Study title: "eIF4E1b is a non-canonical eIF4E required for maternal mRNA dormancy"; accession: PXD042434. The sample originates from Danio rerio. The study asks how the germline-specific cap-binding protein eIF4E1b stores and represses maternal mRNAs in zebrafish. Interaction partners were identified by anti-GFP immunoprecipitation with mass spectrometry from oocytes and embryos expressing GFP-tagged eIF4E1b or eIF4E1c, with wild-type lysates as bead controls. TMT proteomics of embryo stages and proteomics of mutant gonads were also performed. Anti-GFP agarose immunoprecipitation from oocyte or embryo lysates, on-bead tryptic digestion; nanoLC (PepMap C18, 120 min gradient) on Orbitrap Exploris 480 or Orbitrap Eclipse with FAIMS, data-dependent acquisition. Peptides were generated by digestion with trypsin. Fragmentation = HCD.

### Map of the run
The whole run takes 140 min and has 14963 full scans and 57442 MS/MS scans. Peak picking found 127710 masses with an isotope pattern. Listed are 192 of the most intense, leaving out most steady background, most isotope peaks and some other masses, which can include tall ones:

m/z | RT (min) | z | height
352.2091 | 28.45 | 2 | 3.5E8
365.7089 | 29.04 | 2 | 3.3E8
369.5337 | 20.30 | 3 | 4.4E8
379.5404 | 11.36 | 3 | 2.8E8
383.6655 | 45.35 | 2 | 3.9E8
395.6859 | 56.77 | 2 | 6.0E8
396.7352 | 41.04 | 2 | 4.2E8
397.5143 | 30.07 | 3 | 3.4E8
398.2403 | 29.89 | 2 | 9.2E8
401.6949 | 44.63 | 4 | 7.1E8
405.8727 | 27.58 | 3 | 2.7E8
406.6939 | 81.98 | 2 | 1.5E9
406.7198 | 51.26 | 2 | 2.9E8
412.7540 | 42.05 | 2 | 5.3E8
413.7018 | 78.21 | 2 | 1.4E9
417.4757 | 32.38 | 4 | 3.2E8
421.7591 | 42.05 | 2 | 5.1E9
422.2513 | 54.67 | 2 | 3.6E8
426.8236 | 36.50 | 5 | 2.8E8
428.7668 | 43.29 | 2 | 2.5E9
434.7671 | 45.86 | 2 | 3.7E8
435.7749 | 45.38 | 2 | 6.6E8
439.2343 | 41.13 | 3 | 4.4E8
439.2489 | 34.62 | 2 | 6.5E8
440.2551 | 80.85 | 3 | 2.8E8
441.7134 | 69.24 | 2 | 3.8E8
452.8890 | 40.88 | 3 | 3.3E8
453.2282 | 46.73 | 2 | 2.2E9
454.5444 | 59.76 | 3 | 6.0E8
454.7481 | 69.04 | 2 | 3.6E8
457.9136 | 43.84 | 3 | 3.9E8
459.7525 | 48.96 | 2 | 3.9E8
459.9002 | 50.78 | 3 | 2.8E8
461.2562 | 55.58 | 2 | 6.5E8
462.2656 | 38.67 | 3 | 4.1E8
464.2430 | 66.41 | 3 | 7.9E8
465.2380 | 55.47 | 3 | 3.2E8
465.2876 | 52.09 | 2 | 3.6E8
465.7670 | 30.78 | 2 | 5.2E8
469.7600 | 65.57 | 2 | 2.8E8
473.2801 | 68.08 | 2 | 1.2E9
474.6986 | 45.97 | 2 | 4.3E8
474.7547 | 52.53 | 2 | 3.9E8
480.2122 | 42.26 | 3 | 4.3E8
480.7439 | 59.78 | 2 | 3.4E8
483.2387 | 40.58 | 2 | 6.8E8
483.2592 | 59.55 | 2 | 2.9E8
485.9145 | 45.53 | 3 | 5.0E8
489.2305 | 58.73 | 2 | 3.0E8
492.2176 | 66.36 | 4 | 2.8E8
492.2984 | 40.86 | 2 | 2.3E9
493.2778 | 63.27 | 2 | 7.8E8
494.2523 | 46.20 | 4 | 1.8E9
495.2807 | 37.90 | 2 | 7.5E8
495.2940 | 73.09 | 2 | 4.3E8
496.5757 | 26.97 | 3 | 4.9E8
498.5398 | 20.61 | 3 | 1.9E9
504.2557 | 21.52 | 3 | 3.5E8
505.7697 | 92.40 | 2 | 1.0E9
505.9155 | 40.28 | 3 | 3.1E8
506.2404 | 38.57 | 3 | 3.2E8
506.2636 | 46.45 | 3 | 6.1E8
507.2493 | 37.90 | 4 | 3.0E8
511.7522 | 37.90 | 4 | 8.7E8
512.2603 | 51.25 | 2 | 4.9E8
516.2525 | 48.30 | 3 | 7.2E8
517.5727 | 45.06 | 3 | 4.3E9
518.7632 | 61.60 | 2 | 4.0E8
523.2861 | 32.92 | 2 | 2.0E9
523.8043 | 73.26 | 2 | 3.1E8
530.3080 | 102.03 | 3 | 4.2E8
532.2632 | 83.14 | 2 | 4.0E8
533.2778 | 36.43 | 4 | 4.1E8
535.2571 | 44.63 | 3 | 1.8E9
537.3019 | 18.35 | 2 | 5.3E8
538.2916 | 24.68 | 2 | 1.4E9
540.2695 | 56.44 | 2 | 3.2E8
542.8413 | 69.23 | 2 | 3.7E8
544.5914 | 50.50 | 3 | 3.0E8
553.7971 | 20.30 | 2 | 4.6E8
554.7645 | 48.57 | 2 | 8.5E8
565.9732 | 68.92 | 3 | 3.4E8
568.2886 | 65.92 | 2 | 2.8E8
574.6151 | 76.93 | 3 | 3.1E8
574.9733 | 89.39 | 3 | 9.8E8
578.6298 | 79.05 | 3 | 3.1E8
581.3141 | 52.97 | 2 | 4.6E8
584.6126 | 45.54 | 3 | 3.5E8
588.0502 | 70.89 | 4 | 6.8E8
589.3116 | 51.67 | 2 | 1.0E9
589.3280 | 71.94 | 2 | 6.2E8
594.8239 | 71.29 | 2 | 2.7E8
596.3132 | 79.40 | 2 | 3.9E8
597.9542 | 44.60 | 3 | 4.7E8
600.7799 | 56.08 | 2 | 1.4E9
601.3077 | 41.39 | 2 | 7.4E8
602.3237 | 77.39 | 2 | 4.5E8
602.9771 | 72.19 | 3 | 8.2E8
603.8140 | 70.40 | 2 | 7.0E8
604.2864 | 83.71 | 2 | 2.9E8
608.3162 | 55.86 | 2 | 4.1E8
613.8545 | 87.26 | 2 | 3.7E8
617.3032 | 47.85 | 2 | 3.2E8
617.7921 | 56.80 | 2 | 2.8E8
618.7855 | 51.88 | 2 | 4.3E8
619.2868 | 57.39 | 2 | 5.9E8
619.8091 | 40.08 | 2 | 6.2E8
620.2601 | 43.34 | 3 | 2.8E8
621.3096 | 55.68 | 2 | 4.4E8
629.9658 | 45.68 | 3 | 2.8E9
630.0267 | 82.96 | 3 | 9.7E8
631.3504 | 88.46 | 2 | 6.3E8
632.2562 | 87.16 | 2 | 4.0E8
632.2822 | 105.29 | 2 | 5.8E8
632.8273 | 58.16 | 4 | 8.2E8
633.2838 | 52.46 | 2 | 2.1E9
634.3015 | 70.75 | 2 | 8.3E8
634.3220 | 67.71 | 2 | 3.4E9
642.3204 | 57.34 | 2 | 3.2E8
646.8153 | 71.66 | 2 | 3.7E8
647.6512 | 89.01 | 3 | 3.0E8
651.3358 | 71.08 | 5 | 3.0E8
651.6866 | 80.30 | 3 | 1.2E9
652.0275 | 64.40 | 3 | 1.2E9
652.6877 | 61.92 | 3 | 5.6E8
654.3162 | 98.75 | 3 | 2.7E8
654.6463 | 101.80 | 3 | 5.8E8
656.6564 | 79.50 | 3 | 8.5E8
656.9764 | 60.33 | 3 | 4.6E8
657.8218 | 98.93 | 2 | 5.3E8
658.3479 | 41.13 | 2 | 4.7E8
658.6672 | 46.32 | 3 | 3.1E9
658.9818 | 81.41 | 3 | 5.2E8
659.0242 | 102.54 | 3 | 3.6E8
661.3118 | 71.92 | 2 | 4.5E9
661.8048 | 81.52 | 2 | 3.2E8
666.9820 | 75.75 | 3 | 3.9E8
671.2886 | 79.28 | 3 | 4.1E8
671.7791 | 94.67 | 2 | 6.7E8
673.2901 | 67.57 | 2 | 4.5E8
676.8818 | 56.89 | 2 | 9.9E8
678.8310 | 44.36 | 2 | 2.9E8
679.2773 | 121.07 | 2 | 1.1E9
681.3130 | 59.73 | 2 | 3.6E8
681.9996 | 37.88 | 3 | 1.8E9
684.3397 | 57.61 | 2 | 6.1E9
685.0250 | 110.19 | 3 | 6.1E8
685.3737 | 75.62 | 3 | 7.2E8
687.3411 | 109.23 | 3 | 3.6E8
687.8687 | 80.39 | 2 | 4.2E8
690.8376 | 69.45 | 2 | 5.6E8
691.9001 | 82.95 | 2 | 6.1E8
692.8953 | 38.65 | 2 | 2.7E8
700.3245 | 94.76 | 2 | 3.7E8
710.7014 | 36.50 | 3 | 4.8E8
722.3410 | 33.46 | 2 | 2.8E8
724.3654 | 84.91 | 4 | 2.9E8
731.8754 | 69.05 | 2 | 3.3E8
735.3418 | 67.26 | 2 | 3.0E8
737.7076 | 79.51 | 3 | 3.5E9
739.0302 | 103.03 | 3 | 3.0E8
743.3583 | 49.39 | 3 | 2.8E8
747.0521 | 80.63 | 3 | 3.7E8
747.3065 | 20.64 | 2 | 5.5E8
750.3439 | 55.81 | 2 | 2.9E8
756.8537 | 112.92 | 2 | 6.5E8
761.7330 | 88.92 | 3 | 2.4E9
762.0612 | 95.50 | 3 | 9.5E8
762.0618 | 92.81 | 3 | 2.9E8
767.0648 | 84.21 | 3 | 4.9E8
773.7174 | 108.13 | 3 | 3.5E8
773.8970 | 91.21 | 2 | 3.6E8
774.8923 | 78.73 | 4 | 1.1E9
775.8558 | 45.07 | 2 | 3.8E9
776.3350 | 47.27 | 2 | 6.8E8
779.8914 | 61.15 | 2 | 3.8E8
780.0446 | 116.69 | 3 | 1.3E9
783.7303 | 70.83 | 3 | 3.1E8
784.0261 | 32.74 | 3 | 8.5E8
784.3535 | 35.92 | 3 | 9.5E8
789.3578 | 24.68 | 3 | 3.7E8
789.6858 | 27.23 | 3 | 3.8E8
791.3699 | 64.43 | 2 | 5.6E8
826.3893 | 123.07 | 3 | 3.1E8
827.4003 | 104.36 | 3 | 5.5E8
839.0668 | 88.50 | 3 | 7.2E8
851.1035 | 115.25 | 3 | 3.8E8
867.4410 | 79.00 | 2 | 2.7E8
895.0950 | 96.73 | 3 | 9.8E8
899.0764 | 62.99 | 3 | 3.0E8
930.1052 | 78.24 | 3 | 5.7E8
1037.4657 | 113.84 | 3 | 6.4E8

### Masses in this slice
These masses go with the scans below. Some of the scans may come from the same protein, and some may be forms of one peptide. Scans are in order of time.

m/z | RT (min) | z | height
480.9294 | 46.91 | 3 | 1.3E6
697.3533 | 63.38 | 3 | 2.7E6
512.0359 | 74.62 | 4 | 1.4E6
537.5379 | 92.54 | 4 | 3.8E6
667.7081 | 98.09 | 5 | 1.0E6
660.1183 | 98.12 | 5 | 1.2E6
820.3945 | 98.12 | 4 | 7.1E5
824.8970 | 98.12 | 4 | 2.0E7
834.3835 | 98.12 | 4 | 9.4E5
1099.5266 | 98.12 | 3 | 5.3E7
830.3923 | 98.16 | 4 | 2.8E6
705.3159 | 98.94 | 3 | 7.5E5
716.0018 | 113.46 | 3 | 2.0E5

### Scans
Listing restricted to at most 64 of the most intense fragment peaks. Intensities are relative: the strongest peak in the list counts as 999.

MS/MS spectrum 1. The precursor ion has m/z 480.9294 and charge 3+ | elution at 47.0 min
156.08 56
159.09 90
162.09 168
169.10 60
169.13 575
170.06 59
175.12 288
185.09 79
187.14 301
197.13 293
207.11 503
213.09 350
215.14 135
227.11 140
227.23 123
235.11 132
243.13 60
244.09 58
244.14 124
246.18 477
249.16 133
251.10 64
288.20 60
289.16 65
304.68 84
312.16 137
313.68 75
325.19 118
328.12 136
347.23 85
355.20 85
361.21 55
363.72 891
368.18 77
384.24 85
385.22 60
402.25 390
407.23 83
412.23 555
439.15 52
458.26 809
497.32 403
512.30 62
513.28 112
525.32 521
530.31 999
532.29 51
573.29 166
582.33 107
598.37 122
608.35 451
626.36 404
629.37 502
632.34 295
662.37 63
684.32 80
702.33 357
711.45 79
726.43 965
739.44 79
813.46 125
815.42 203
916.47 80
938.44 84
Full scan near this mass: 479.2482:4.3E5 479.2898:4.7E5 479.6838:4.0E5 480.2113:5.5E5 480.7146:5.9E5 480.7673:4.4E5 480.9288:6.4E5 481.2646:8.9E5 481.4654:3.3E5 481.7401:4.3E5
Candidate: SRPAITLEDPDVK (secure, 99%)
Source protein: NADH-cytochrome b5 reductase (cyb5r3, Q6NYE6)
Interpreted peaks:
156.08 56 ?
159.09 90 ?
162.09 168 ?
169.10 60 ?
169.13 575 ?
170.06 59 ?
175.12 288 ?
185.09 79 ?
187.14 301 ?
197.13 293 ?
207.11 503 ?
213.09 350 ?
215.14 135 ?
227.11 140 b2-NH3
227.23 123 ?
235.11 132 ?
243.13 60 ?
244.09 58 ?
244.14 124 b2
246.18 477 y2
249.16 133 ?
251.10 64 ?
288.20 60 ?
289.16 65 ?
304.68 84 b6-H2O^2
312.16 137 internal-PDV
313.68 75 b6^2
325.19 118 ?
328.12 136 internal-DPD
347.23 85 ?
355.20 85 ?
361.21 55 y3
363.72 891 ?
368.18 77 ?
384.24 85 a4
385.22 60 ?
402.25 390 ?
407.23 83 ?
412.23 555 b4
439.15 52 ?
458.26 809 y4
497.32 403 a5
512.30 62 ?
513.28 112 ?
525.32 521 b5
530.31 999 ?
532.29 51 ?
573.29 166 y5
582.33 107 ?
598.37 122 a6
608.35 451 b6-H2O
626.36 404 b6
629.37 502 ?
632.34 295 ?
662.37 63 ?
684.32 80 y6-H2O
702.33 357 y6
711.45 79 a7
726.43 965 ?
739.44 79 b7
813.46 125 ?
815.42 203 y7
916.47 80 y8
938.44 84 ?

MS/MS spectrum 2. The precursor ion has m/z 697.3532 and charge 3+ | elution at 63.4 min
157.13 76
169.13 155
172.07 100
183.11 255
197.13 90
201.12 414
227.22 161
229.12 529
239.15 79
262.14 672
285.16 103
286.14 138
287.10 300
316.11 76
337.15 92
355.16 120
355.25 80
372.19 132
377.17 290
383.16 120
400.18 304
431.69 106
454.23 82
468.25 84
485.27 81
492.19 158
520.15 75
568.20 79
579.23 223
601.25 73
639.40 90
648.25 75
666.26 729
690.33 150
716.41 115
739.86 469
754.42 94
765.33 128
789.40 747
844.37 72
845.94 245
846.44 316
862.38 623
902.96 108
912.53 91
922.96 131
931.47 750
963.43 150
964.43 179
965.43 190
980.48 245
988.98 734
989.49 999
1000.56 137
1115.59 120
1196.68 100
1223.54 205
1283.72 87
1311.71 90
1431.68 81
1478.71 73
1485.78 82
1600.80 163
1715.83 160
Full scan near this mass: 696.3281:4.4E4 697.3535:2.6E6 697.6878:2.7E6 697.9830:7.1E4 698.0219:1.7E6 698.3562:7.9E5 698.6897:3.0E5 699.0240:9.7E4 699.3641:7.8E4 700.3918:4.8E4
Candidate: IDGNLVVRPYTPVSSDDDK (secure, 99%)
Source protein: NADH-cytochrome b5 reductase (cyb5r3, Q6NYE6)
Interpreted peaks:
157.13 76 ?
169.13 155 internal-PV-CO
172.07 100 internal-GN
183.11 255 ?
197.13 90 internal-PV
201.12 414 a2
227.22 161 ?
229.12 529 b2
239.15 79 ?
262.14 672 y2
285.16 103 internal-GNL
286.14 138 b3
287.10 300 internal-DGN
316.11 76 ?
337.15 92 ?
355.16 120 ?
355.25 80 internal-VVR
372.19 132 a4
377.17 290 y3
383.16 120 b4-NH3
400.18 304 b4
431.69 106 y8^2
454.23 82 ?
468.25 84 ?
485.27 81 ?
492.19 158 y4
520.15 75 ?
568.20 79 ?
579.23 223 y5
601.25 73 internal-PVSSDD
639.40 90 ?
648.25 75 y6-H2O
666.26 729 y6
690.33 150 y12^2
716.41 115 ?
739.86 469 y13^2
754.42 94 ?
765.33 128 y7
789.40 747 y14^2
844.37 72 y8-H2O
845.94 245 y15^2
846.44 316 y15^2 M+1
862.38 623 y8
902.96 108 y16^2
912.53 91 ?
922.96 131 y17-NH3^2
931.47 750 y17^2
963.43 150 y9
964.43 179 y9 M+1
965.43 190 y9 M+2
980.48 245 y18-NH3^2
988.98 734 y18^2
989.49 999 y18^2 M+1
1000.56 137 ?
1115.59 120 ?
1196.68 100 ?
1223.54 205 y11
1283.72 87 ?
1311.71 90 ?
1431.68 81 ?
1478.71 73 y13
1485.78 82 ?
1600.80 163 ?
1715.83 160 ?

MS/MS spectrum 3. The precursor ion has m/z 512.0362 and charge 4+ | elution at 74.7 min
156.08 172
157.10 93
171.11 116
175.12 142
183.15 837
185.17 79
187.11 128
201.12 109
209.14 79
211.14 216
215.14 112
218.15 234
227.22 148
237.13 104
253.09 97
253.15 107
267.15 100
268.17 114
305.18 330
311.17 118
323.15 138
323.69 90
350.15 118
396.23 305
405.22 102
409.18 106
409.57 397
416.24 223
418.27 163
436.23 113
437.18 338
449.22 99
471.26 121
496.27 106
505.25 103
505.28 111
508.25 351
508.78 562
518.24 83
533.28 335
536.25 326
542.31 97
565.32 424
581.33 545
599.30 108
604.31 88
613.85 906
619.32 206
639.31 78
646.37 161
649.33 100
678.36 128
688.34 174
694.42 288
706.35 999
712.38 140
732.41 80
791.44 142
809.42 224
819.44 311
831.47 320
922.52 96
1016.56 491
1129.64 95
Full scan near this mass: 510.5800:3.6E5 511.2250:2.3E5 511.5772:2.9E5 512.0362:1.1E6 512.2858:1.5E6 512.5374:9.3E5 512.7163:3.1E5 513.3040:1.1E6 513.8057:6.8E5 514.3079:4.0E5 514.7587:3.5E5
Candidate: SPDHVLGLPIGQHIYLSAK (secure, 99%)
Source protein: NADH-cytochrome b5 reductase (cyb5r3, Q6NYE6)
Interpreted peaks:
156.08 172 ?
157.10 93 a2
171.11 116 internal-LG
175.12 142 ?
183.15 837 internal-LP-CO
185.17 79 ?
187.11 128 ?
201.12 109 y2-NH3
209.14 79 internal-HV-CO
211.14 216 internal-LP
215.14 112 ?
218.15 234 y2
227.22 148 ?
237.13 104 internal-HV
253.09 97 internal-DH
253.15 107 ?
267.15 100 ?
268.17 114 internal-GLP
305.18 330 y3
311.17 118 ?
323.15 138 internal-GQH
323.69 90 ?
350.15 118 internal-PDH
396.23 305 internal-PIGQ
405.22 102 ?
409.18 106 a4
409.57 397 y11^3
416.24 223 y7^2
418.27 163 y4
436.23 113 internal-IGQH
437.18 338 b4
449.22 99 internal-PDHV
471.26 121 y8-H2O^2
496.27 106 ?
505.25 103 ?
505.28 111 ?
508.25 351 a5
508.78 562 y9^2
518.24 83 b5-H2O
533.28 335 internal-PIGQH
536.25 326 b5
542.31 97 ?
565.32 424 y10^2
581.33 545 y5
599.30 108 ?
604.31 88 ?
613.85 906 y11^2
619.32 206 internal-PDHVLG
639.31 78 ?
646.37 161 internal-PIGQHI
649.33 100 b6
678.36 128 a7
688.34 174 b7-H2O
694.42 288 y6
706.35 999 b7
712.38 140 ?
732.41 80 ?
791.44 142 a8
809.42 224 ?
819.44 311 b8
831.47 320 y7
922.52 96 ?
1016.56 491 y9
1129.64 95 y10

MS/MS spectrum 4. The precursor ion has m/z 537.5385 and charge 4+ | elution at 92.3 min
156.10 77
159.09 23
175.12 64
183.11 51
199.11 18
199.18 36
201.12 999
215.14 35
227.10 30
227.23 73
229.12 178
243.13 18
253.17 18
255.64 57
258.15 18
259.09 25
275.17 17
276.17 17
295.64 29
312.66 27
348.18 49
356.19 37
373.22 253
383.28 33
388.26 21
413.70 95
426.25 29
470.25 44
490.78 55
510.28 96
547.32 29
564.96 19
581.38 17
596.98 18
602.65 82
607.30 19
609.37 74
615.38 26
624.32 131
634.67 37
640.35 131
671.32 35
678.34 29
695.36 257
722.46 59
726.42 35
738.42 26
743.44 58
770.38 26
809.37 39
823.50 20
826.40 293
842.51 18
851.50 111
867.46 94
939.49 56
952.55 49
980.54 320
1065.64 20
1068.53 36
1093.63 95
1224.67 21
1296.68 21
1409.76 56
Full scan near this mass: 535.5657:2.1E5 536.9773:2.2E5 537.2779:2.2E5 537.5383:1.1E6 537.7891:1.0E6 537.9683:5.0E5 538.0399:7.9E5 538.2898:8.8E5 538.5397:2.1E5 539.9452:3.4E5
Candidate: DILLRPELEEIMANHPTR (secure, 99%)
Source protein: NADH-cytochrome b5 reductase (cyb5r3, Q6NYE6)
Interpreted peaks:
156.10 77 ?
159.09 23 ?
175.12 64 y1
183.11 51 ?
199.11 18 internal-PT
199.18 36 ?
201.12 999 a2
215.14 35 internal-EL-CO
227.10 30 internal-PE
227.23 73 ?
229.12 178 b2
243.13 18 internal-EL
253.17 18 ?
255.64 57 y4^2
258.15 18 ?
259.09 25 internal-EE
275.17 17 ?
276.17 17 y2
295.64 29 ?
312.66 27 y5^2
348.18 49 y6^2
356.19 37 y3-NH3
373.22 253 y3
383.28 33 internal-LLR
388.26 21 ?
413.70 95 y7^2
426.25 29 ?
470.25 44 y8^2
490.78 55 ?
510.28 96 y4
547.32 29 ?
564.96 19 y14^3
581.38 17 ?
596.98 18 ?
602.65 82 y15^3
607.30 19 y5-NH3
609.37 74 ?
615.38 26 ?
624.32 131 y5
634.67 37 ?
640.35 131 y16^3
671.32 35 ?
678.34 29 y6-NH3
695.36 257 y6
722.46 59 ?
726.42 35 ?
738.42 26 ?
743.44 58 ?
770.38 26 ?
809.37 39 y7-NH3
823.50 20 ?
826.40 293 y7
842.51 18 ?
851.50 111 ?
867.46 94 ?
939.49 56 y8
952.55 49 ?
980.54 320 ?
1065.64 20 ?
1068.53 36 y9
1093.63 95 ?
1224.67 21 ?
1296.68 21 ?
1409.76 56 ?

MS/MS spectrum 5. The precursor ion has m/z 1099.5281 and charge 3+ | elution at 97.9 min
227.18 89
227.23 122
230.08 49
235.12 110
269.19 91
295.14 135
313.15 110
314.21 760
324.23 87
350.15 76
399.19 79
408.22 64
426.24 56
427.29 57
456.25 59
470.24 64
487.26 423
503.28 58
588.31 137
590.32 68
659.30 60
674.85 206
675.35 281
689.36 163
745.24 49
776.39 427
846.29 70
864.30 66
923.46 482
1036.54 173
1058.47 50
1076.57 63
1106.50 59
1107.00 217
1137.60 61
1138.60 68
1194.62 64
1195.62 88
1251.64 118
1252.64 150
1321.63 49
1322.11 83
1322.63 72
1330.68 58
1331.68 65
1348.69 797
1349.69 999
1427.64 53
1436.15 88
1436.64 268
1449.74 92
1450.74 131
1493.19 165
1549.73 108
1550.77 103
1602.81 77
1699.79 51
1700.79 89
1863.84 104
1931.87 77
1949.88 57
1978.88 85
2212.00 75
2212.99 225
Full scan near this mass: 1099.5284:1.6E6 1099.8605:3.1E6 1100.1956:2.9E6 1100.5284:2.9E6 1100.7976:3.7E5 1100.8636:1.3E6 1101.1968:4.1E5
Candidate: TVLINDSTQLPHDYC[+45.9877]TTPGGTLFSTTPGGTR (probable, 90%)
Source protein: Eukaryotic translation initiation factor 4E-binding protein 2 (eif4ebp2, Q6NYL2)
Interpreted peaks:
227.18 89 internal-LI
227.23 122 ?
230.08 49 internal-ND
235.12 110 internal-PH
269.19 91 ?
295.14 135 ?
313.15 110 internal-TPGG
314.21 760 b3
324.23 87 ?
350.15 76 internal-PHD
399.19 79 ?
408.22 64 ?
426.24 56 internal-PGGTL
427.29 57 b4
456.25 59 internal-LIND
470.24 64 y5-NH3
487.26 423 y5
503.28 58 ?
588.31 137 y6
590.32 68 ?
659.30 60 ?
674.85 206 y14^2
675.35 281 y14^2 M+1
689.36 163 y7
745.24 49 ?
776.39 427 y8
846.29 70 ?
864.30 66 ?
923.46 482 y9
1036.54 173 y10
1058.47 50 ?
1076.57 63 ?
1106.50 59 y21^2
1107.00 217 ?
1137.60 61 y11
1138.60 68 y11 M+1
1194.62 64 y12
1195.62 88 y12 M+1
1251.64 118 y13
1252.64 150 y13 M+1
1321.63 49 ?
1322.11 83 ?
1322.63 72 ?
1330.68 58 y14-H2O
1331.68 65 y14-H2O M+1
1348.69 797 y14
1349.69 999 y14 M+1
1427.64 53 ?
1436.15 88 ?
1436.64 268 ?
1449.74 92 y15
1450.74 131 y15 M+1
1493.19 165 ?
1549.73 108 ?
1550.77 103 ?
1602.81 77 ?
1699.79 51 y17
1700.79 89 y17 M+1
1863.84 104 ?
1931.87 77 ?
1949.88 57 ?
1978.88 85 ?
2212.00 75 y21
2212.99 225 ?

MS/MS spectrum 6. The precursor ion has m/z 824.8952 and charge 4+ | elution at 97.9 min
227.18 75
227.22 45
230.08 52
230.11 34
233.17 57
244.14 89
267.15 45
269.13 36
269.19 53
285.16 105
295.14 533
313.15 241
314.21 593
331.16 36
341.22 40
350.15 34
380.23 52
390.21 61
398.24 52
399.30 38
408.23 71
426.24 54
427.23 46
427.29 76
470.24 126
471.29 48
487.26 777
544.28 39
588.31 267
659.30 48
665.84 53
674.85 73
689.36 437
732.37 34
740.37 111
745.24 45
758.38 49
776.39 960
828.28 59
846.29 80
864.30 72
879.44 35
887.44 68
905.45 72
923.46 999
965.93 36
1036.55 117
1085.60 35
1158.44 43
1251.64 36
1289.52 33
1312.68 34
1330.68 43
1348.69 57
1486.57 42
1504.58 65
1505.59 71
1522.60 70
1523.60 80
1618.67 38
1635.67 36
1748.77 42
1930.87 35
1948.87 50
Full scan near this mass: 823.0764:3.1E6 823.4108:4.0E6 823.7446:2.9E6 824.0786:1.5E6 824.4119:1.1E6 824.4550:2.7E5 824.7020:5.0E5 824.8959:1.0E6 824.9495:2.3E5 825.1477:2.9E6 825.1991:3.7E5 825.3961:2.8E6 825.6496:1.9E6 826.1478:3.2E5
Same neutral mass as scan 5, in a different charge state and at about the same time. Recurring here: that scan's y6, y7, y8, y9, y10, y13, y14 and y14^2.
Candidate: TVLINDSTQLPHDYC[+45.9877]TTPGGTLFSTTPGGTR (probable, 90%)
Source protein: Eukaryotic translation initiation factor 4E-binding protein 2 (eif4ebp2, Q6NYL2)
Interpreted peaks:
227.18 75 internal-LI
227.22 45 ?
230.08 52 internal-ND
230.11 34 internal-TQ
233.17 57 ?
244.14 89 y5^2
267.15 45 ?
269.13 36 ?
269.19 53 ?
285.16 105 ?
295.14 533 ?
313.15 241 internal-TPGG
314.21 593 b3
331.16 36 ?
341.22 40 internal-LIN
350.15 34 internal-PHD
380.23 52 ?
390.21 61 y4
398.24 52 ?
399.30 38 a4
408.23 71 ?
426.24 54 internal-PGGTL
427.23 46 ?
427.29 76 b4
470.24 126 y5-NH3
471.29 48 ?
487.26 777 y5
544.28 39 ?
588.31 267 y6
659.30 48 ?
665.84 53 y14-H2O^2
674.85 73 y14^2
689.36 437 y7
732.37 34 ?
740.37 111 ?
745.24 45 ?
758.38 49 y8-H2O
776.39 960 y8
828.28 59 ?
846.29 80 ?
864.30 72 ?
879.44 35 ?
887.44 68 ?
905.45 72 y9-H2O
923.46 999 y9
965.93 36 ?
1036.55 117 y10
1085.60 35 b10
1158.44 43 ?
1251.64 36 y13
1289.52 33 ?
1312.68 34 ?
1330.68 43 y14-H2O
1348.69 57 y14
1486.57 42 ?
1504.58 65 ?
1505.59 71 ?
1522.60 70 ?
1523.60 80 ?
1618.67 38 ?
1635.67 36 ?
1748.77 42 ?
1930.87 35 b17-H2O
1948.87 50 b17

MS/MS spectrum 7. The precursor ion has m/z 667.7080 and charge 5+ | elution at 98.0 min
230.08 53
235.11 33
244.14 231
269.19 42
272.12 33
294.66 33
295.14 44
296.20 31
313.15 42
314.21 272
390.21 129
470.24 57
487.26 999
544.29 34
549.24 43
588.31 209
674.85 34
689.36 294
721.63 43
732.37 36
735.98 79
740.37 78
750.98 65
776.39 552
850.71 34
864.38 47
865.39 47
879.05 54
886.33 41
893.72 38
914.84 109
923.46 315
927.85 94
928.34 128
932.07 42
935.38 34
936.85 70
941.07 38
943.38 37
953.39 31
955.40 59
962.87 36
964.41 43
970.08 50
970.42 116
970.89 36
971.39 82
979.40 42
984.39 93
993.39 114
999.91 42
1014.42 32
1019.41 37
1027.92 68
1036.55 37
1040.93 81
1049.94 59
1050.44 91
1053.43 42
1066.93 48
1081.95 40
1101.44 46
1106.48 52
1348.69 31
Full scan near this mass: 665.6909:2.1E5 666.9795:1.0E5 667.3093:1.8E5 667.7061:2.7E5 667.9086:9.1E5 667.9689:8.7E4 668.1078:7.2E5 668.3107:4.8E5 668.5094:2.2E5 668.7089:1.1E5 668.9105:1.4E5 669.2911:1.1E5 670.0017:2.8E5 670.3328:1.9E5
Candidate: TVLINDSTQLPHDYC(mmts)TTPGGTLFSTTPGGTR with a calcium ion in place of two protons (+37.947 Da); the site is not settled (uncertain, 40%)
Source protein: Eukaryotic translation initiation factor 4E-binding protein 2 (eif4ebp2, Q6NYL2), if the peptide is right
Interpreted peaks:
230.08 53 ?
235.11 33 internal-FS
244.14 231 y5^2
269.19 42 ?
272.12 33 ?
294.66 33 y6^2
295.14 44 ?
296.20 31 b3-H2O
313.15 42 internal-TPGG
314.21 272 b3
390.21 129 y4
470.24 57 y5-NH3
487.26 999 y5
544.29 34 ?
549.24 43 ?
588.31 209 y6
674.85 34 y14^2
689.36 294 y7
721.63 43 ?
732.37 36 ?
735.98 79 ?
740.37 78 ?
750.98 65 ?
776.39 552 y8
850.71 34 ?
864.38 47 b8-H2O
865.39 47 b8-H2O M+1
879.05 54 ?
886.33 41 ?
893.72 38 ?
914.84 109 ?
923.46 315 y9
927.85 94 ?
928.34 128 ?
932.07 42 y26^3
935.38 34 ?
936.85 70 ?
941.07 38 ?
943.38 37 ?
953.39 31 ?
955.40 59 ?
962.87 36 ?
964.41 43 ?
970.08 50 y27^3
970.42 116 y27^3 M+1
970.89 36 ?
971.39 82 ?
979.40 42 ?
984.39 93 ?
993.39 114 ?
999.91 42 ?
1014.42 32 ?
1019.41 37 ?
1027.92 68 ?
1036.55 37 y10
1040.93 81 ?
1049.94 59 ?
1050.44 91 ?
1053.43 42 ?
1066.93 48 ?
1081.95 40 ?
1101.44 46 ?
1106.48 52 ?
1348.69 31 y14

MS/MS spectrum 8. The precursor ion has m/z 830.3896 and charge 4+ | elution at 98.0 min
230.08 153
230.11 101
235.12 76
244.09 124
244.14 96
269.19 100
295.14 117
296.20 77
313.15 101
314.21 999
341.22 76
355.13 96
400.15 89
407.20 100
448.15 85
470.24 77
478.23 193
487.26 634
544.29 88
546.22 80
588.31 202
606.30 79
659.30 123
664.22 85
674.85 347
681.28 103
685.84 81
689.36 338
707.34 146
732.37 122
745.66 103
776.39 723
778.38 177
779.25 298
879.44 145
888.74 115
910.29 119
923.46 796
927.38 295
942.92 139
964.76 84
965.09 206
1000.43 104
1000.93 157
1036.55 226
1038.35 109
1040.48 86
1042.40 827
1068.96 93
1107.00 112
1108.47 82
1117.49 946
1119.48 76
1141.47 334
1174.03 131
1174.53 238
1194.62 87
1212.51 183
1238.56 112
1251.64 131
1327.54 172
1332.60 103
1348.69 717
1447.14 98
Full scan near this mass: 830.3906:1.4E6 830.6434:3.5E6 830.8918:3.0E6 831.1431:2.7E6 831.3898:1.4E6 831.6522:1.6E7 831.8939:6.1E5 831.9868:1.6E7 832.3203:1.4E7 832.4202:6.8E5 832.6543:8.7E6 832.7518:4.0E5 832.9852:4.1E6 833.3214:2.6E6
Candidate: TVLINDSTQLPHDYC(mmts)TTPGGTLFSTTPGGTR with a sodium ion in place of a proton (+21.982 Da) (unlocalised) (uncertain, 40%)
Source protein: Eukaryotic translation initiation factor 4E-binding protein 2 (eif4ebp2, Q6NYL2), if the peptide is right
Interpreted peaks:
230.08 153 internal-ND
230.11 101 internal-TQ
235.12 76 internal-PH
244.09 124 ?
244.14 96 y5^2
269.19 100 ?
295.14 117 ?
296.20 77 b3-H2O
313.15 101 internal-TPGG
314.21 999 b3
341.22 76 internal-LIN
355.13 96 ?
400.15 89 ?
407.20 100 ?
448.15 85 ?
470.24 77 y5-NH3
478.23 193 ?
487.26 634 y5
544.29 88 ?
546.22 80 ?
588.31 202 y6
606.30 79 ?
659.30 123 ?
664.22 85 ?
674.85 347 y14^2
681.28 103 ?
685.84 81 ?
689.36 338 y7
707.34 146 ?
732.37 122 ?
745.66 103 ?
776.39 723 y8
778.38 177 ?
779.25 298 ?
879.44 145 ?
888.74 115 ?
910.29 119 ?
923.46 796 y9
927.38 295 ?
942.92 139 ?
964.76 84 y27^3
965.09 206 y27^3 M+1
1000.43 104 y19^2
1000.93 157 y19^2 M+1
1036.55 226 y10
1038.35 109 ?
1040.48 86 ?
1042.40 827 ?
1068.96 93 y20^2
1107.00 112 ?
1108.47 82 y21-H2O^2
1117.49 946 y21^2
1119.48 76 ?
1141.47 334 ?
1174.03 131 y22^2
1174.53 238 y22^2 M+1
1194.62 87 y12
1212.51 183 ?
1238.56 112 ?
1251.64 131 y13
1327.54 172 ?
1332.60 103 ?
1348.69 717 y14
1447.14 98 ?

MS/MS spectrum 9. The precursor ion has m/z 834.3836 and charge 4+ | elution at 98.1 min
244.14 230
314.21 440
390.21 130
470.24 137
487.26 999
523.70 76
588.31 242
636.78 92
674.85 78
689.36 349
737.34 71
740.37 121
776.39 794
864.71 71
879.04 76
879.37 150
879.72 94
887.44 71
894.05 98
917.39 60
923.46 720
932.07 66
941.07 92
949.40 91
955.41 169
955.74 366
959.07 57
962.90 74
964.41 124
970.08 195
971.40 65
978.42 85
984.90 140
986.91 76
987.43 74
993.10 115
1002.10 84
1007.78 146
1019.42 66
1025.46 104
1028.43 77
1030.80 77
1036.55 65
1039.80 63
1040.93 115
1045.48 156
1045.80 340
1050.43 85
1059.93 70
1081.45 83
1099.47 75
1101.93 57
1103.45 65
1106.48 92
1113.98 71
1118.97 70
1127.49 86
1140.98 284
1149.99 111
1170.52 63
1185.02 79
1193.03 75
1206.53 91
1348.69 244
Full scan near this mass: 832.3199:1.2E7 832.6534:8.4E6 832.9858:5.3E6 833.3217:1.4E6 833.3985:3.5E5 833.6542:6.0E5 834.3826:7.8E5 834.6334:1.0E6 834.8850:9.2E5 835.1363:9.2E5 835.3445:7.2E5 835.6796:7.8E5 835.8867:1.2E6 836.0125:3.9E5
Candidate: TVLINDSTQLPHDYC(mmts)TTPGGTLFSTTPGGTR and a calcium ion in place of two protons (+37.947 Da), position not fixed by the fragments (uncertain, 40%)
Source protein: Eukaryotic translation initiation factor 4E-binding protein 2 (eif4ebp2, Q6NYL2), if the peptide is right
Interpreted peaks:
244.14 230 y5^2
314.21 440 b3
390.21 130 y4
470.24 137 y5-NH3
487.26 999 y5
523.70 76 ?
588.31 242 y6
636.78 92 ?
674.85 78 y14^2
689.36 349 y7
737.34 71 ?
740.37 121 ?
776.39 794 y8
864.71 71 ?
879.04 76 ?
879.37 150 ?
879.72 94 ?
887.44 71 ?
894.05 98 ?
917.39 60 ?
923.46 720 y9
932.07 66 y26^3
941.07 92 ?
949.40 91 ?
955.41 169 ?
955.74 366 ?
959.07 57 ?
962.90 74 ?
964.41 124 ?
970.08 195 y27^3
971.40 65 ?
978.42 85 ?
984.90 140 ?
986.91 76 ?
987.43 74 ?
993.10 115 ?
1002.10 84 ?
1007.78 146 y28^3
1019.42 66 ?
1025.46 104 ?
1028.43 77 ?
1030.80 77 ?
1036.55 65 y10
1039.80 63 ?
1040.93 115 ?
1045.48 156 y29^3
1045.80 340 y29^3 M+1
1050.43 85 ?
1059.93 70 ?
1081.45 83 ?
1099.47 75 b20^2
1101.93 57 ?
1103.45 65 ?
1106.48 92 ?
1113.98 71 ?
1118.97 70 ?
1127.49 86 ?
1140.98 284 b21-H2O^2
1149.99 111 b21^2
1170.52 63 ?
1185.02 79 ?
1193.03 75 ?
1206.53 91 b22^2
1348.69 244 y14

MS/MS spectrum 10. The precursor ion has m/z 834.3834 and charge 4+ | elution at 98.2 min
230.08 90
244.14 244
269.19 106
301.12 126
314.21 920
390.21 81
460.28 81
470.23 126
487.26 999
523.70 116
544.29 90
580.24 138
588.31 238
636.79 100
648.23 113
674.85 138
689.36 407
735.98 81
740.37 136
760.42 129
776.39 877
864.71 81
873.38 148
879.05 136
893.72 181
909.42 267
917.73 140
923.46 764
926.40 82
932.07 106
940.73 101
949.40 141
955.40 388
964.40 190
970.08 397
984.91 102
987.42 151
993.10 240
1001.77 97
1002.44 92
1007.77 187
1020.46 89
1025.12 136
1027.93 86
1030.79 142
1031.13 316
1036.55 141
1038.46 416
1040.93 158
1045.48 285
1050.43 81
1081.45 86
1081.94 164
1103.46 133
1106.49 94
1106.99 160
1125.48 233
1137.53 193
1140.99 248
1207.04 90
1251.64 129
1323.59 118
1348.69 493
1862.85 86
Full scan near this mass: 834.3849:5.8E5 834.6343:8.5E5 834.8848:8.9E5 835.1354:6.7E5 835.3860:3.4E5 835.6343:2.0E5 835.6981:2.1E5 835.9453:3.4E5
Candidate: unassigned

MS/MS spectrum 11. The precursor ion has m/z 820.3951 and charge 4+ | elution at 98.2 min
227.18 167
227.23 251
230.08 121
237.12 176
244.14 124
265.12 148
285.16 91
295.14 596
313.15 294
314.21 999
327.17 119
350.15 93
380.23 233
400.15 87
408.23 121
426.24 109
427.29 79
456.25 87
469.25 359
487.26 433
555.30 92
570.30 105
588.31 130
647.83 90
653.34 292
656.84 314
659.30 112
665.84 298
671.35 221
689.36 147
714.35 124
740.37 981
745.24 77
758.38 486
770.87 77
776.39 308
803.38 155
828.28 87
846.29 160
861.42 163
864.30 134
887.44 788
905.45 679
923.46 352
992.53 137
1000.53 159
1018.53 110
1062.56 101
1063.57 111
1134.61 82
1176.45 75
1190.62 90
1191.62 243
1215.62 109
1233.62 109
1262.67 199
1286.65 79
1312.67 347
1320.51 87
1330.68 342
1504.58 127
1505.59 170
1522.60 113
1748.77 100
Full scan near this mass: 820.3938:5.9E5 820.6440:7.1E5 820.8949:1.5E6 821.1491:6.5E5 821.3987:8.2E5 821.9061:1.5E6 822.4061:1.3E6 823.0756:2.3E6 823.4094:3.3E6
Candidate: unknown

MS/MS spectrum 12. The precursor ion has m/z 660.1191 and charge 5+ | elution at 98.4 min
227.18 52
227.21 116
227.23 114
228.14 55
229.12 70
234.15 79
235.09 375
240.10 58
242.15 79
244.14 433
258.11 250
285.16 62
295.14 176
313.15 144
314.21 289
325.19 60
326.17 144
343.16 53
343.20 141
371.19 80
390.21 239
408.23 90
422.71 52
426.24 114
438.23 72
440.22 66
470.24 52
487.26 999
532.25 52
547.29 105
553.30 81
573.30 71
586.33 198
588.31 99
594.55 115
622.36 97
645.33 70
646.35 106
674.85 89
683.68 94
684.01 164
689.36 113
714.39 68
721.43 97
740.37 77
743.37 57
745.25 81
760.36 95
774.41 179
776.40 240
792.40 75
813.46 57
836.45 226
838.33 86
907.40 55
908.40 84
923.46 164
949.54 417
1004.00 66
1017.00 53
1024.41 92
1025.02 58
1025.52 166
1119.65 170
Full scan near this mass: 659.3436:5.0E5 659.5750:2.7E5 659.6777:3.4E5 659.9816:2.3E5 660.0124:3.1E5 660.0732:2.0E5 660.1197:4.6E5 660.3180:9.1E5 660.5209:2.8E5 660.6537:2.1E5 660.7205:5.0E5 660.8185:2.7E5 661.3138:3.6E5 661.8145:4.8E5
The same neutral mass as scan 5, in a different charge state and at about the same time. Shared peaks include scan 5's b3, y5, y6, y7, y8, y9 and y14^2.
Candidate: TVLINDSTQLPHDYC[+45.9877]TTPGGTLFSTTPGGTR (probable, 90%)
Source protein: Eukaryotic translation initiation factor 4E-binding protein 2 (eif4ebp2, Q6NYL2)
Interpreted peaks:
227.18 52 ?
227.21 116 ?
227.23 114 ?
228.14 55 ?
229.12 70 ?
234.15 79 ?
235.09 375 ?
240.10 58 ?
242.15 79 ?
244.14 433 y5^2
258.11 250 ?
285.16 62 ?
295.14 176 ?
313.15 144 internal-TPGG
314.21 289 b3
325.19 60 internal-TQL-H2O
326.17 144 ?
343.16 53 internal-IND
343.20 141 internal-TQL
371.19 80 ?
390.21 239 y4
408.23 90 ?
422.71 52 ?
426.24 114 internal-PGGTL
438.23 72 ?
440.22 66 ?
470.24 52 y5-NH3
487.26 999 y5
532.25 52 ?
547.29 105 ?
553.30 81 ?
573.30 71 internal-PGGTLF
586.33 198 ?
588.31 99 y6
594.55 115 ?
622.36 97 ?
645.33 70 ?
646.35 106 ?
674.85 89 y14^2
683.68 94 ?
684.01 164 ?
689.36 113 y7
714.39 68 ?
721.43 97 ?
740.37 77 ?
743.37 57 ?
745.25 81 ?
760.36 95 ?
774.41 179 ?
776.40 240 y8
792.40 75 ?
813.46 57 ?
836.45 226 ?
838.33 86 ?
907.40 55 ?
908.40 84 ?
923.46 164 y9
949.54 417 ?
1004.00 66 ?
1017.00 53 ?
1024.41 92 ?
1025.02 58 ?
1025.52 166 ?
1119.65 170 ?

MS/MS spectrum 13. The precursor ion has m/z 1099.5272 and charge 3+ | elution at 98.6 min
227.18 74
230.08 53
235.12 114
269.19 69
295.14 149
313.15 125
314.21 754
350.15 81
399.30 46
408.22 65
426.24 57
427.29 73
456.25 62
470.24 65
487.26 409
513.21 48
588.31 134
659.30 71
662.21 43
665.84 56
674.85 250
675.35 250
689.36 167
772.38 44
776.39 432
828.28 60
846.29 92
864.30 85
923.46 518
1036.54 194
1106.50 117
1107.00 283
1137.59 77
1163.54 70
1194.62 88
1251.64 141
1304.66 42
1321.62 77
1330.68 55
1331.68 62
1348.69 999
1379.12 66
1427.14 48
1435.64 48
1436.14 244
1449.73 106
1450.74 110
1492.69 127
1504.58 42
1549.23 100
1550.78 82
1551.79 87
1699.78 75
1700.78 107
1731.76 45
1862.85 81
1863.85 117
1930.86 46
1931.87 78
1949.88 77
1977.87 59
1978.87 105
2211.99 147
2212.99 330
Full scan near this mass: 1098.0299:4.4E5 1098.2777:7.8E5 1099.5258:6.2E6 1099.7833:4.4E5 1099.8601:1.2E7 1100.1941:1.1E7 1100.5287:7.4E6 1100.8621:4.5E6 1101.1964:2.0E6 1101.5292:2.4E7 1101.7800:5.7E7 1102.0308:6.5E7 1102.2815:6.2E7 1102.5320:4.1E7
The same neutral mass as scan 12, at another charge and at about the same time. Shared peaks include scan 12's b3, y5, y6, y7, y8, y9 and y14^2.
Candidate: TVLINDSTQLPHDYC[+45.9877]TTPGGTLFSTTPGGTR (probable, 90%)
Source protein: Eukaryotic translation initiation factor 4E-binding protein 2 (eif4ebp2, Q6NYL2)
Interpreted peaks:
227.18 74 internal-LI
230.08 53 internal-ND
235.12 114 internal-PH
269.19 69 ?
295.14 149 ?
313.15 125 internal-TPGG
314.21 754 b3
350.15 81 internal-PHD
399.30 46 a4
408.22 65 ?
426.24 57 internal-PGGTL
427.29 73 b4
456.25 62 internal-LIND
470.24 65 y5-NH3
487.26 409 y5
513.21 48 internal-PHDY
588.31 134 y6
659.30 71 ?
662.21 43 internal-PHDYC[+45.9877]
665.84 56 y14-H2O^2
674.85 250 y14^2
675.35 250 y14^2 M+1
689.36 167 y7
772.38 44 ?
776.39 432 y8
828.28 60 ?
846.29 92 ?
864.30 85 ?
923.46 518 y9
1036.54 194 y10
1106.50 117 y21^2
1107.00 283 y21^2 M+1
1137.59 77 y11
1163.54 70 ?
1194.62 88 y12
1251.64 141 y13
1304.66 42 ?
1321.62 77 ?
1330.68 55 y14-H2O
1331.68 62 y14-H2O M+1
1348.69 999 y14
1379.12 66 ?
1427.14 48 y27-NH3^2
1435.64 48 y27^2
1436.14 244 ?
1449.73 106 y15
1450.74 110 y15 M+1
1492.69 127 ?
1504.58 42 ?
1549.23 100 ?
1550.78 82 y16
1551.79 87 y16 M+1
1699.78 75 y17
1700.78 107 y17 M+1
1731.76 45 ?
1862.85 81 y18
1863.85 117 y18 M+1
1930.86 46 b17-H2O
1931.87 78 b17-H2O M+1
1949.88 77 ?
1977.87 59 y19
1978.87 105 y19 M+1
2211.99 147 y21
2212.99 330 y21 M+1

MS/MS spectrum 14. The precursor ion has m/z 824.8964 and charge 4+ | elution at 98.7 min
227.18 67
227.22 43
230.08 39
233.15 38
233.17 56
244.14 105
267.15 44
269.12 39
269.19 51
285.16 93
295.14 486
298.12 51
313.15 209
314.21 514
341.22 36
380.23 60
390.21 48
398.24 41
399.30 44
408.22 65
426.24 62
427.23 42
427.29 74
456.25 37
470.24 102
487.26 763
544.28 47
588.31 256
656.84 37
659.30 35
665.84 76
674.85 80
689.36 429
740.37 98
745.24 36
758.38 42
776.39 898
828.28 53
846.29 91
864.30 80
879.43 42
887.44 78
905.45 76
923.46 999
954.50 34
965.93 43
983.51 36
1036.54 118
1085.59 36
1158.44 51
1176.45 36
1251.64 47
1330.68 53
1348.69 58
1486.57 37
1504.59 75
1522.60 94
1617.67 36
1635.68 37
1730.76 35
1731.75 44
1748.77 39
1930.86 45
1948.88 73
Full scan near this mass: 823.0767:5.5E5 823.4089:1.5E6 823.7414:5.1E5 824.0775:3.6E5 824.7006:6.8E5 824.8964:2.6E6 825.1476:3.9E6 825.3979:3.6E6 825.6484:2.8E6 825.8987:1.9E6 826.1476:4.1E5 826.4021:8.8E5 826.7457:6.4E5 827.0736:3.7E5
Same neutral mass as scan 12, in a different charge state and at about the same time. The peaks in common include scan 12's y4, y5, y5^2, y6, y7, y8, y9 and y14^2.
Candidate: TVLINDSTQLPHDYC[+45.9877]TTPGGTLFSTTPGGTR (probable, 90%)
Source protein: Eukaryotic translation initiation factor 4E-binding protein 2 (eif4ebp2, Q6NYL2)
Interpreted peaks:
227.18 67 internal-LI
227.22 43 ?
230.08 39 internal-ND
233.15 38 ?
233.17 56 ?
244.14 105 y5^2
267.15 44 ?
269.12 39 ?
269.19 51 ?
285.16 93 ?
295.14 486 ?
298.12 51 ?
313.15 209 internal-TPGG
314.21 514 b3
341.22 36 internal-LIN
380.23 60 ?
390.21 48 y4
398.24 41 ?
399.30 44 a4
408.22 65 ?
426.24 62 internal-PGGTL
427.23 42 ?
427.29 74 b4
456.25 37 internal-LIND
470.24 102 y5-NH3
487.26 763 y5
544.28 47 ?
588.31 256 y6
656.84 37 ?
659.30 35 ?
665.84 76 y14-H2O^2
674.85 80 y14^2
689.36 429 y7
740.37 98 ?
745.24 36 ?
758.38 42 y8-H2O
776.39 898 y8
828.28 53 ?
846.29 91 ?
864.30 80 ?
879.43 42 ?
887.44 78 ?
905.45 76 y9-H2O
923.46 999 y9
954.50 34 b9-H2O
965.93 43 b17-H2O^2
983.51 36 ?
1036.54 118 y10
1085.59 36 b10
1158.44 51 ?
1176.45 36 ?
1251.64 47 y13
1330.68 53 y14-H2O
1348.69 58 y14
1486.57 37 ?
1504.59 75 ?
1522.60 94 ?
1617.67 36 ?
1635.68 37 ?
1730.76 35 ?
1731.75 44 ?
1748.77 39 ?
1930.86 45 b17-H2O
1948.88 73 b17

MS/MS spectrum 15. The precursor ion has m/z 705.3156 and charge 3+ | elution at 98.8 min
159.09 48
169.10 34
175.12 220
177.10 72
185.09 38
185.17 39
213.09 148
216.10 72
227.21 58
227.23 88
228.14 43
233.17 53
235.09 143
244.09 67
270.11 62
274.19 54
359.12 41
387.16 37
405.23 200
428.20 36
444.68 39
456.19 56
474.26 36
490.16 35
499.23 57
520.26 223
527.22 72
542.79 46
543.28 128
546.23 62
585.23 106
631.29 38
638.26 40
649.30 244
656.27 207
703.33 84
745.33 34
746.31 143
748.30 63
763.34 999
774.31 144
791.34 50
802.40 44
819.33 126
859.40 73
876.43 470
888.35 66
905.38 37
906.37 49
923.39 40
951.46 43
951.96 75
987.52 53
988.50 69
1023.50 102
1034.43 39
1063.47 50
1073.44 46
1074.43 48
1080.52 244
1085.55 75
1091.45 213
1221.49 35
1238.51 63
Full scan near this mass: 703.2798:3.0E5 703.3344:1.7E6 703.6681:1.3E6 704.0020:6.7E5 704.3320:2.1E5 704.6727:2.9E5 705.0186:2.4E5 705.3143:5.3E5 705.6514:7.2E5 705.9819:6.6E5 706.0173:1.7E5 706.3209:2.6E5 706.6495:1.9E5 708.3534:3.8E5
Candidate: APDGWEYSQGFINEDMVR (secure, 99%)
Source protein: NADH-cytochrome b5 reductase (cyb5r3, Q6NYE6)
Interpreted peaks:
159.09 48 immonium W
169.10 34 b2
175.12 220 y1
177.10 72 ?
185.09 38 internal-PD-CO
185.17 39 ?
213.09 148 internal-PD
216.10 72 internal-SQ
227.21 58 ?
227.23 88 ?
228.14 43 internal-IN
233.17 53 ?
235.09 143 ?
244.09 67 internal-NE
270.11 62 internal-PDG
274.19 54 y2
359.12 41 internal-NED
387.16 37 ?
405.23 200 y3
428.20 36 ?
444.68 39 ?
456.19 56 internal-PDGW
474.26 36 ?
490.16 35 internal-NEDM
499.23 57 a5
520.26 223 y4
527.22 72 b5
542.79 46 ?
543.28 128 ?
546.23 62 ?
585.23 106 internal-PDGWE
631.29 38 y5-H2O
638.26 40 b6-H2O
649.30 244 y5
656.27 207 b6
703.33 84 ?
745.33 34 y6-H2O
746.31 143 y6-NH3
748.30 63 internal-PDGWEY
763.34 999 y6
774.31 144 ?
791.34 50 a7
802.40 44 ?
819.33 126 b7
859.40 73 y7-NH3
876.43 470 y7
888.35 66 b8-H2O
905.38 37 ?
906.37 49 b8
923.39 40 ?
951.46 43 ?
951.96 75 ?
987.52 53 ?
988.50 69 ?
1023.50 102 y8
1034.43 39 b9
1063.47 50 ?
1073.44 46 b10-H2O
1074.43 48 b10-NH3
1080.52 244 y9
1085.55 75 ?
1091.45 213 b10
1221.49 35 b11-NH3
1238.51 63 b11

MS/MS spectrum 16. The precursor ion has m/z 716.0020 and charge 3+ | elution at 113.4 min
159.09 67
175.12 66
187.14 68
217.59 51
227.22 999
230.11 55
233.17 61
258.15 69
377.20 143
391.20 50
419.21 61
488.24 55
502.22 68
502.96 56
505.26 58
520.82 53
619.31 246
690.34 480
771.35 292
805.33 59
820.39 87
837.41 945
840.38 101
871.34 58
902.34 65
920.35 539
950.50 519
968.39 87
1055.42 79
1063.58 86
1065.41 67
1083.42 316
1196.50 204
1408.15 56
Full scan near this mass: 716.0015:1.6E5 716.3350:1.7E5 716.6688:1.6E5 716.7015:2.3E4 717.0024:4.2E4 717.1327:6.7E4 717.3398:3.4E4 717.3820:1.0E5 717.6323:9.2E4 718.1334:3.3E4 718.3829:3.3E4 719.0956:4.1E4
Candidate: DPKDDTVC[+45.9877]YLLFANQTEK (probable, 90%)
Source protein: NADH-cytochrome b5 reductase (cyb5r3, Q6NYE6)
Interpreted peaks:
159.09 67 ?
175.12 66 ?
187.14 68 ?
217.59 51 ?
227.22 999 ?
230.11 55 internal-QT
233.17 61 ?
258.15 69 y2-H2O
377.20 143 y3
391.20 50 ?
419.21 61 y7^2
488.24 55 y4-NH3
502.22 68 ?
502.96 56 ?
505.26 58 y4
520.82 53 ?
619.31 246 y5
690.34 480 y6
771.35 292 b7
805.33 59 ?
820.39 87 y7-NH3
837.41 945 y7
840.38 101 ?
871.34 58 ?
902.34 65 b8-H2O
920.35 539 b8
950.50 519 y8
968.39 87 ?
1055.42 79 a9
1063.58 86 y9
1065.41 67 b9-H2O
1083.42 316 b9
1196.50 204 b10
1408.15 56 ?

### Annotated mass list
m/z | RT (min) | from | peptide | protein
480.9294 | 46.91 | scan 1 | SRPAITLEDPDVK | cyb5r3
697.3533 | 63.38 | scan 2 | IDGNLVVRPYTPVSSDDDK | cyb5r3
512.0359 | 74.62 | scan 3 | SPDHVLGLPIGQHIYLSAK | cyb5r3
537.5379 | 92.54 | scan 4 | DILLRPELEEIMANHPTR | cyb5r3
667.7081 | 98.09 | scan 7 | TVLINDSTQLPHDYC(mmts)TTPGGTLFSTTPGGTR, carrying a calcium ion in place of two protons (+37.947 Da) at an undetermined site (only a guess) | eif4ebp2, if the peptide is right
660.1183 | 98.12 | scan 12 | TVLINDSTQLPHDYC[+45.9877]TTPGGTLFSTTPGGTR | eif4ebp2
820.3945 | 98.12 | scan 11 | not assigned | -
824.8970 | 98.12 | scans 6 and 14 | TVLINDSTQLPHDYC[+45.9877]TTPGGTLFSTTPGGTR | eif4ebp2
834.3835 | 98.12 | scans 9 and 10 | TVLINDSTQLPHDYC(mmts)TTPGGTLFSTTPGGTR with a calcium ion in place of two protons (+37.947 Da) (unlocalised) (only a guess) | eif4ebp2, if the peptide is right
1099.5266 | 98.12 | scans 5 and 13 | TVLINDSTQLPHDYC[+45.9877]TTPGGTLFSTTPGGTR | eif4ebp2
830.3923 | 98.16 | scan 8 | TVLINDSTQLPHDYC(mmts)TTPGGTLFSTTPGGTR with a sodium ion in place of a proton (+21.982 Da); the site is not settled (only a guess) | eif4ebp2, if the peptide is right
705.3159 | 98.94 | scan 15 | APDGWEYSQGFINEDMVR | cyb5r3
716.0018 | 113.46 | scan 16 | DPKDDTVC[+45.9877]YLLFANQTEK | cyb5r3

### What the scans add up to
- Scans 1, 2, 3, 4, 15 and 16: 6 peptides of NADH-cytochrome b5 reductase (cyb5r3, Q6NYE6). These scans cover residues 27-39, 63-100, 194-229 and 239-256 of its 298 residues.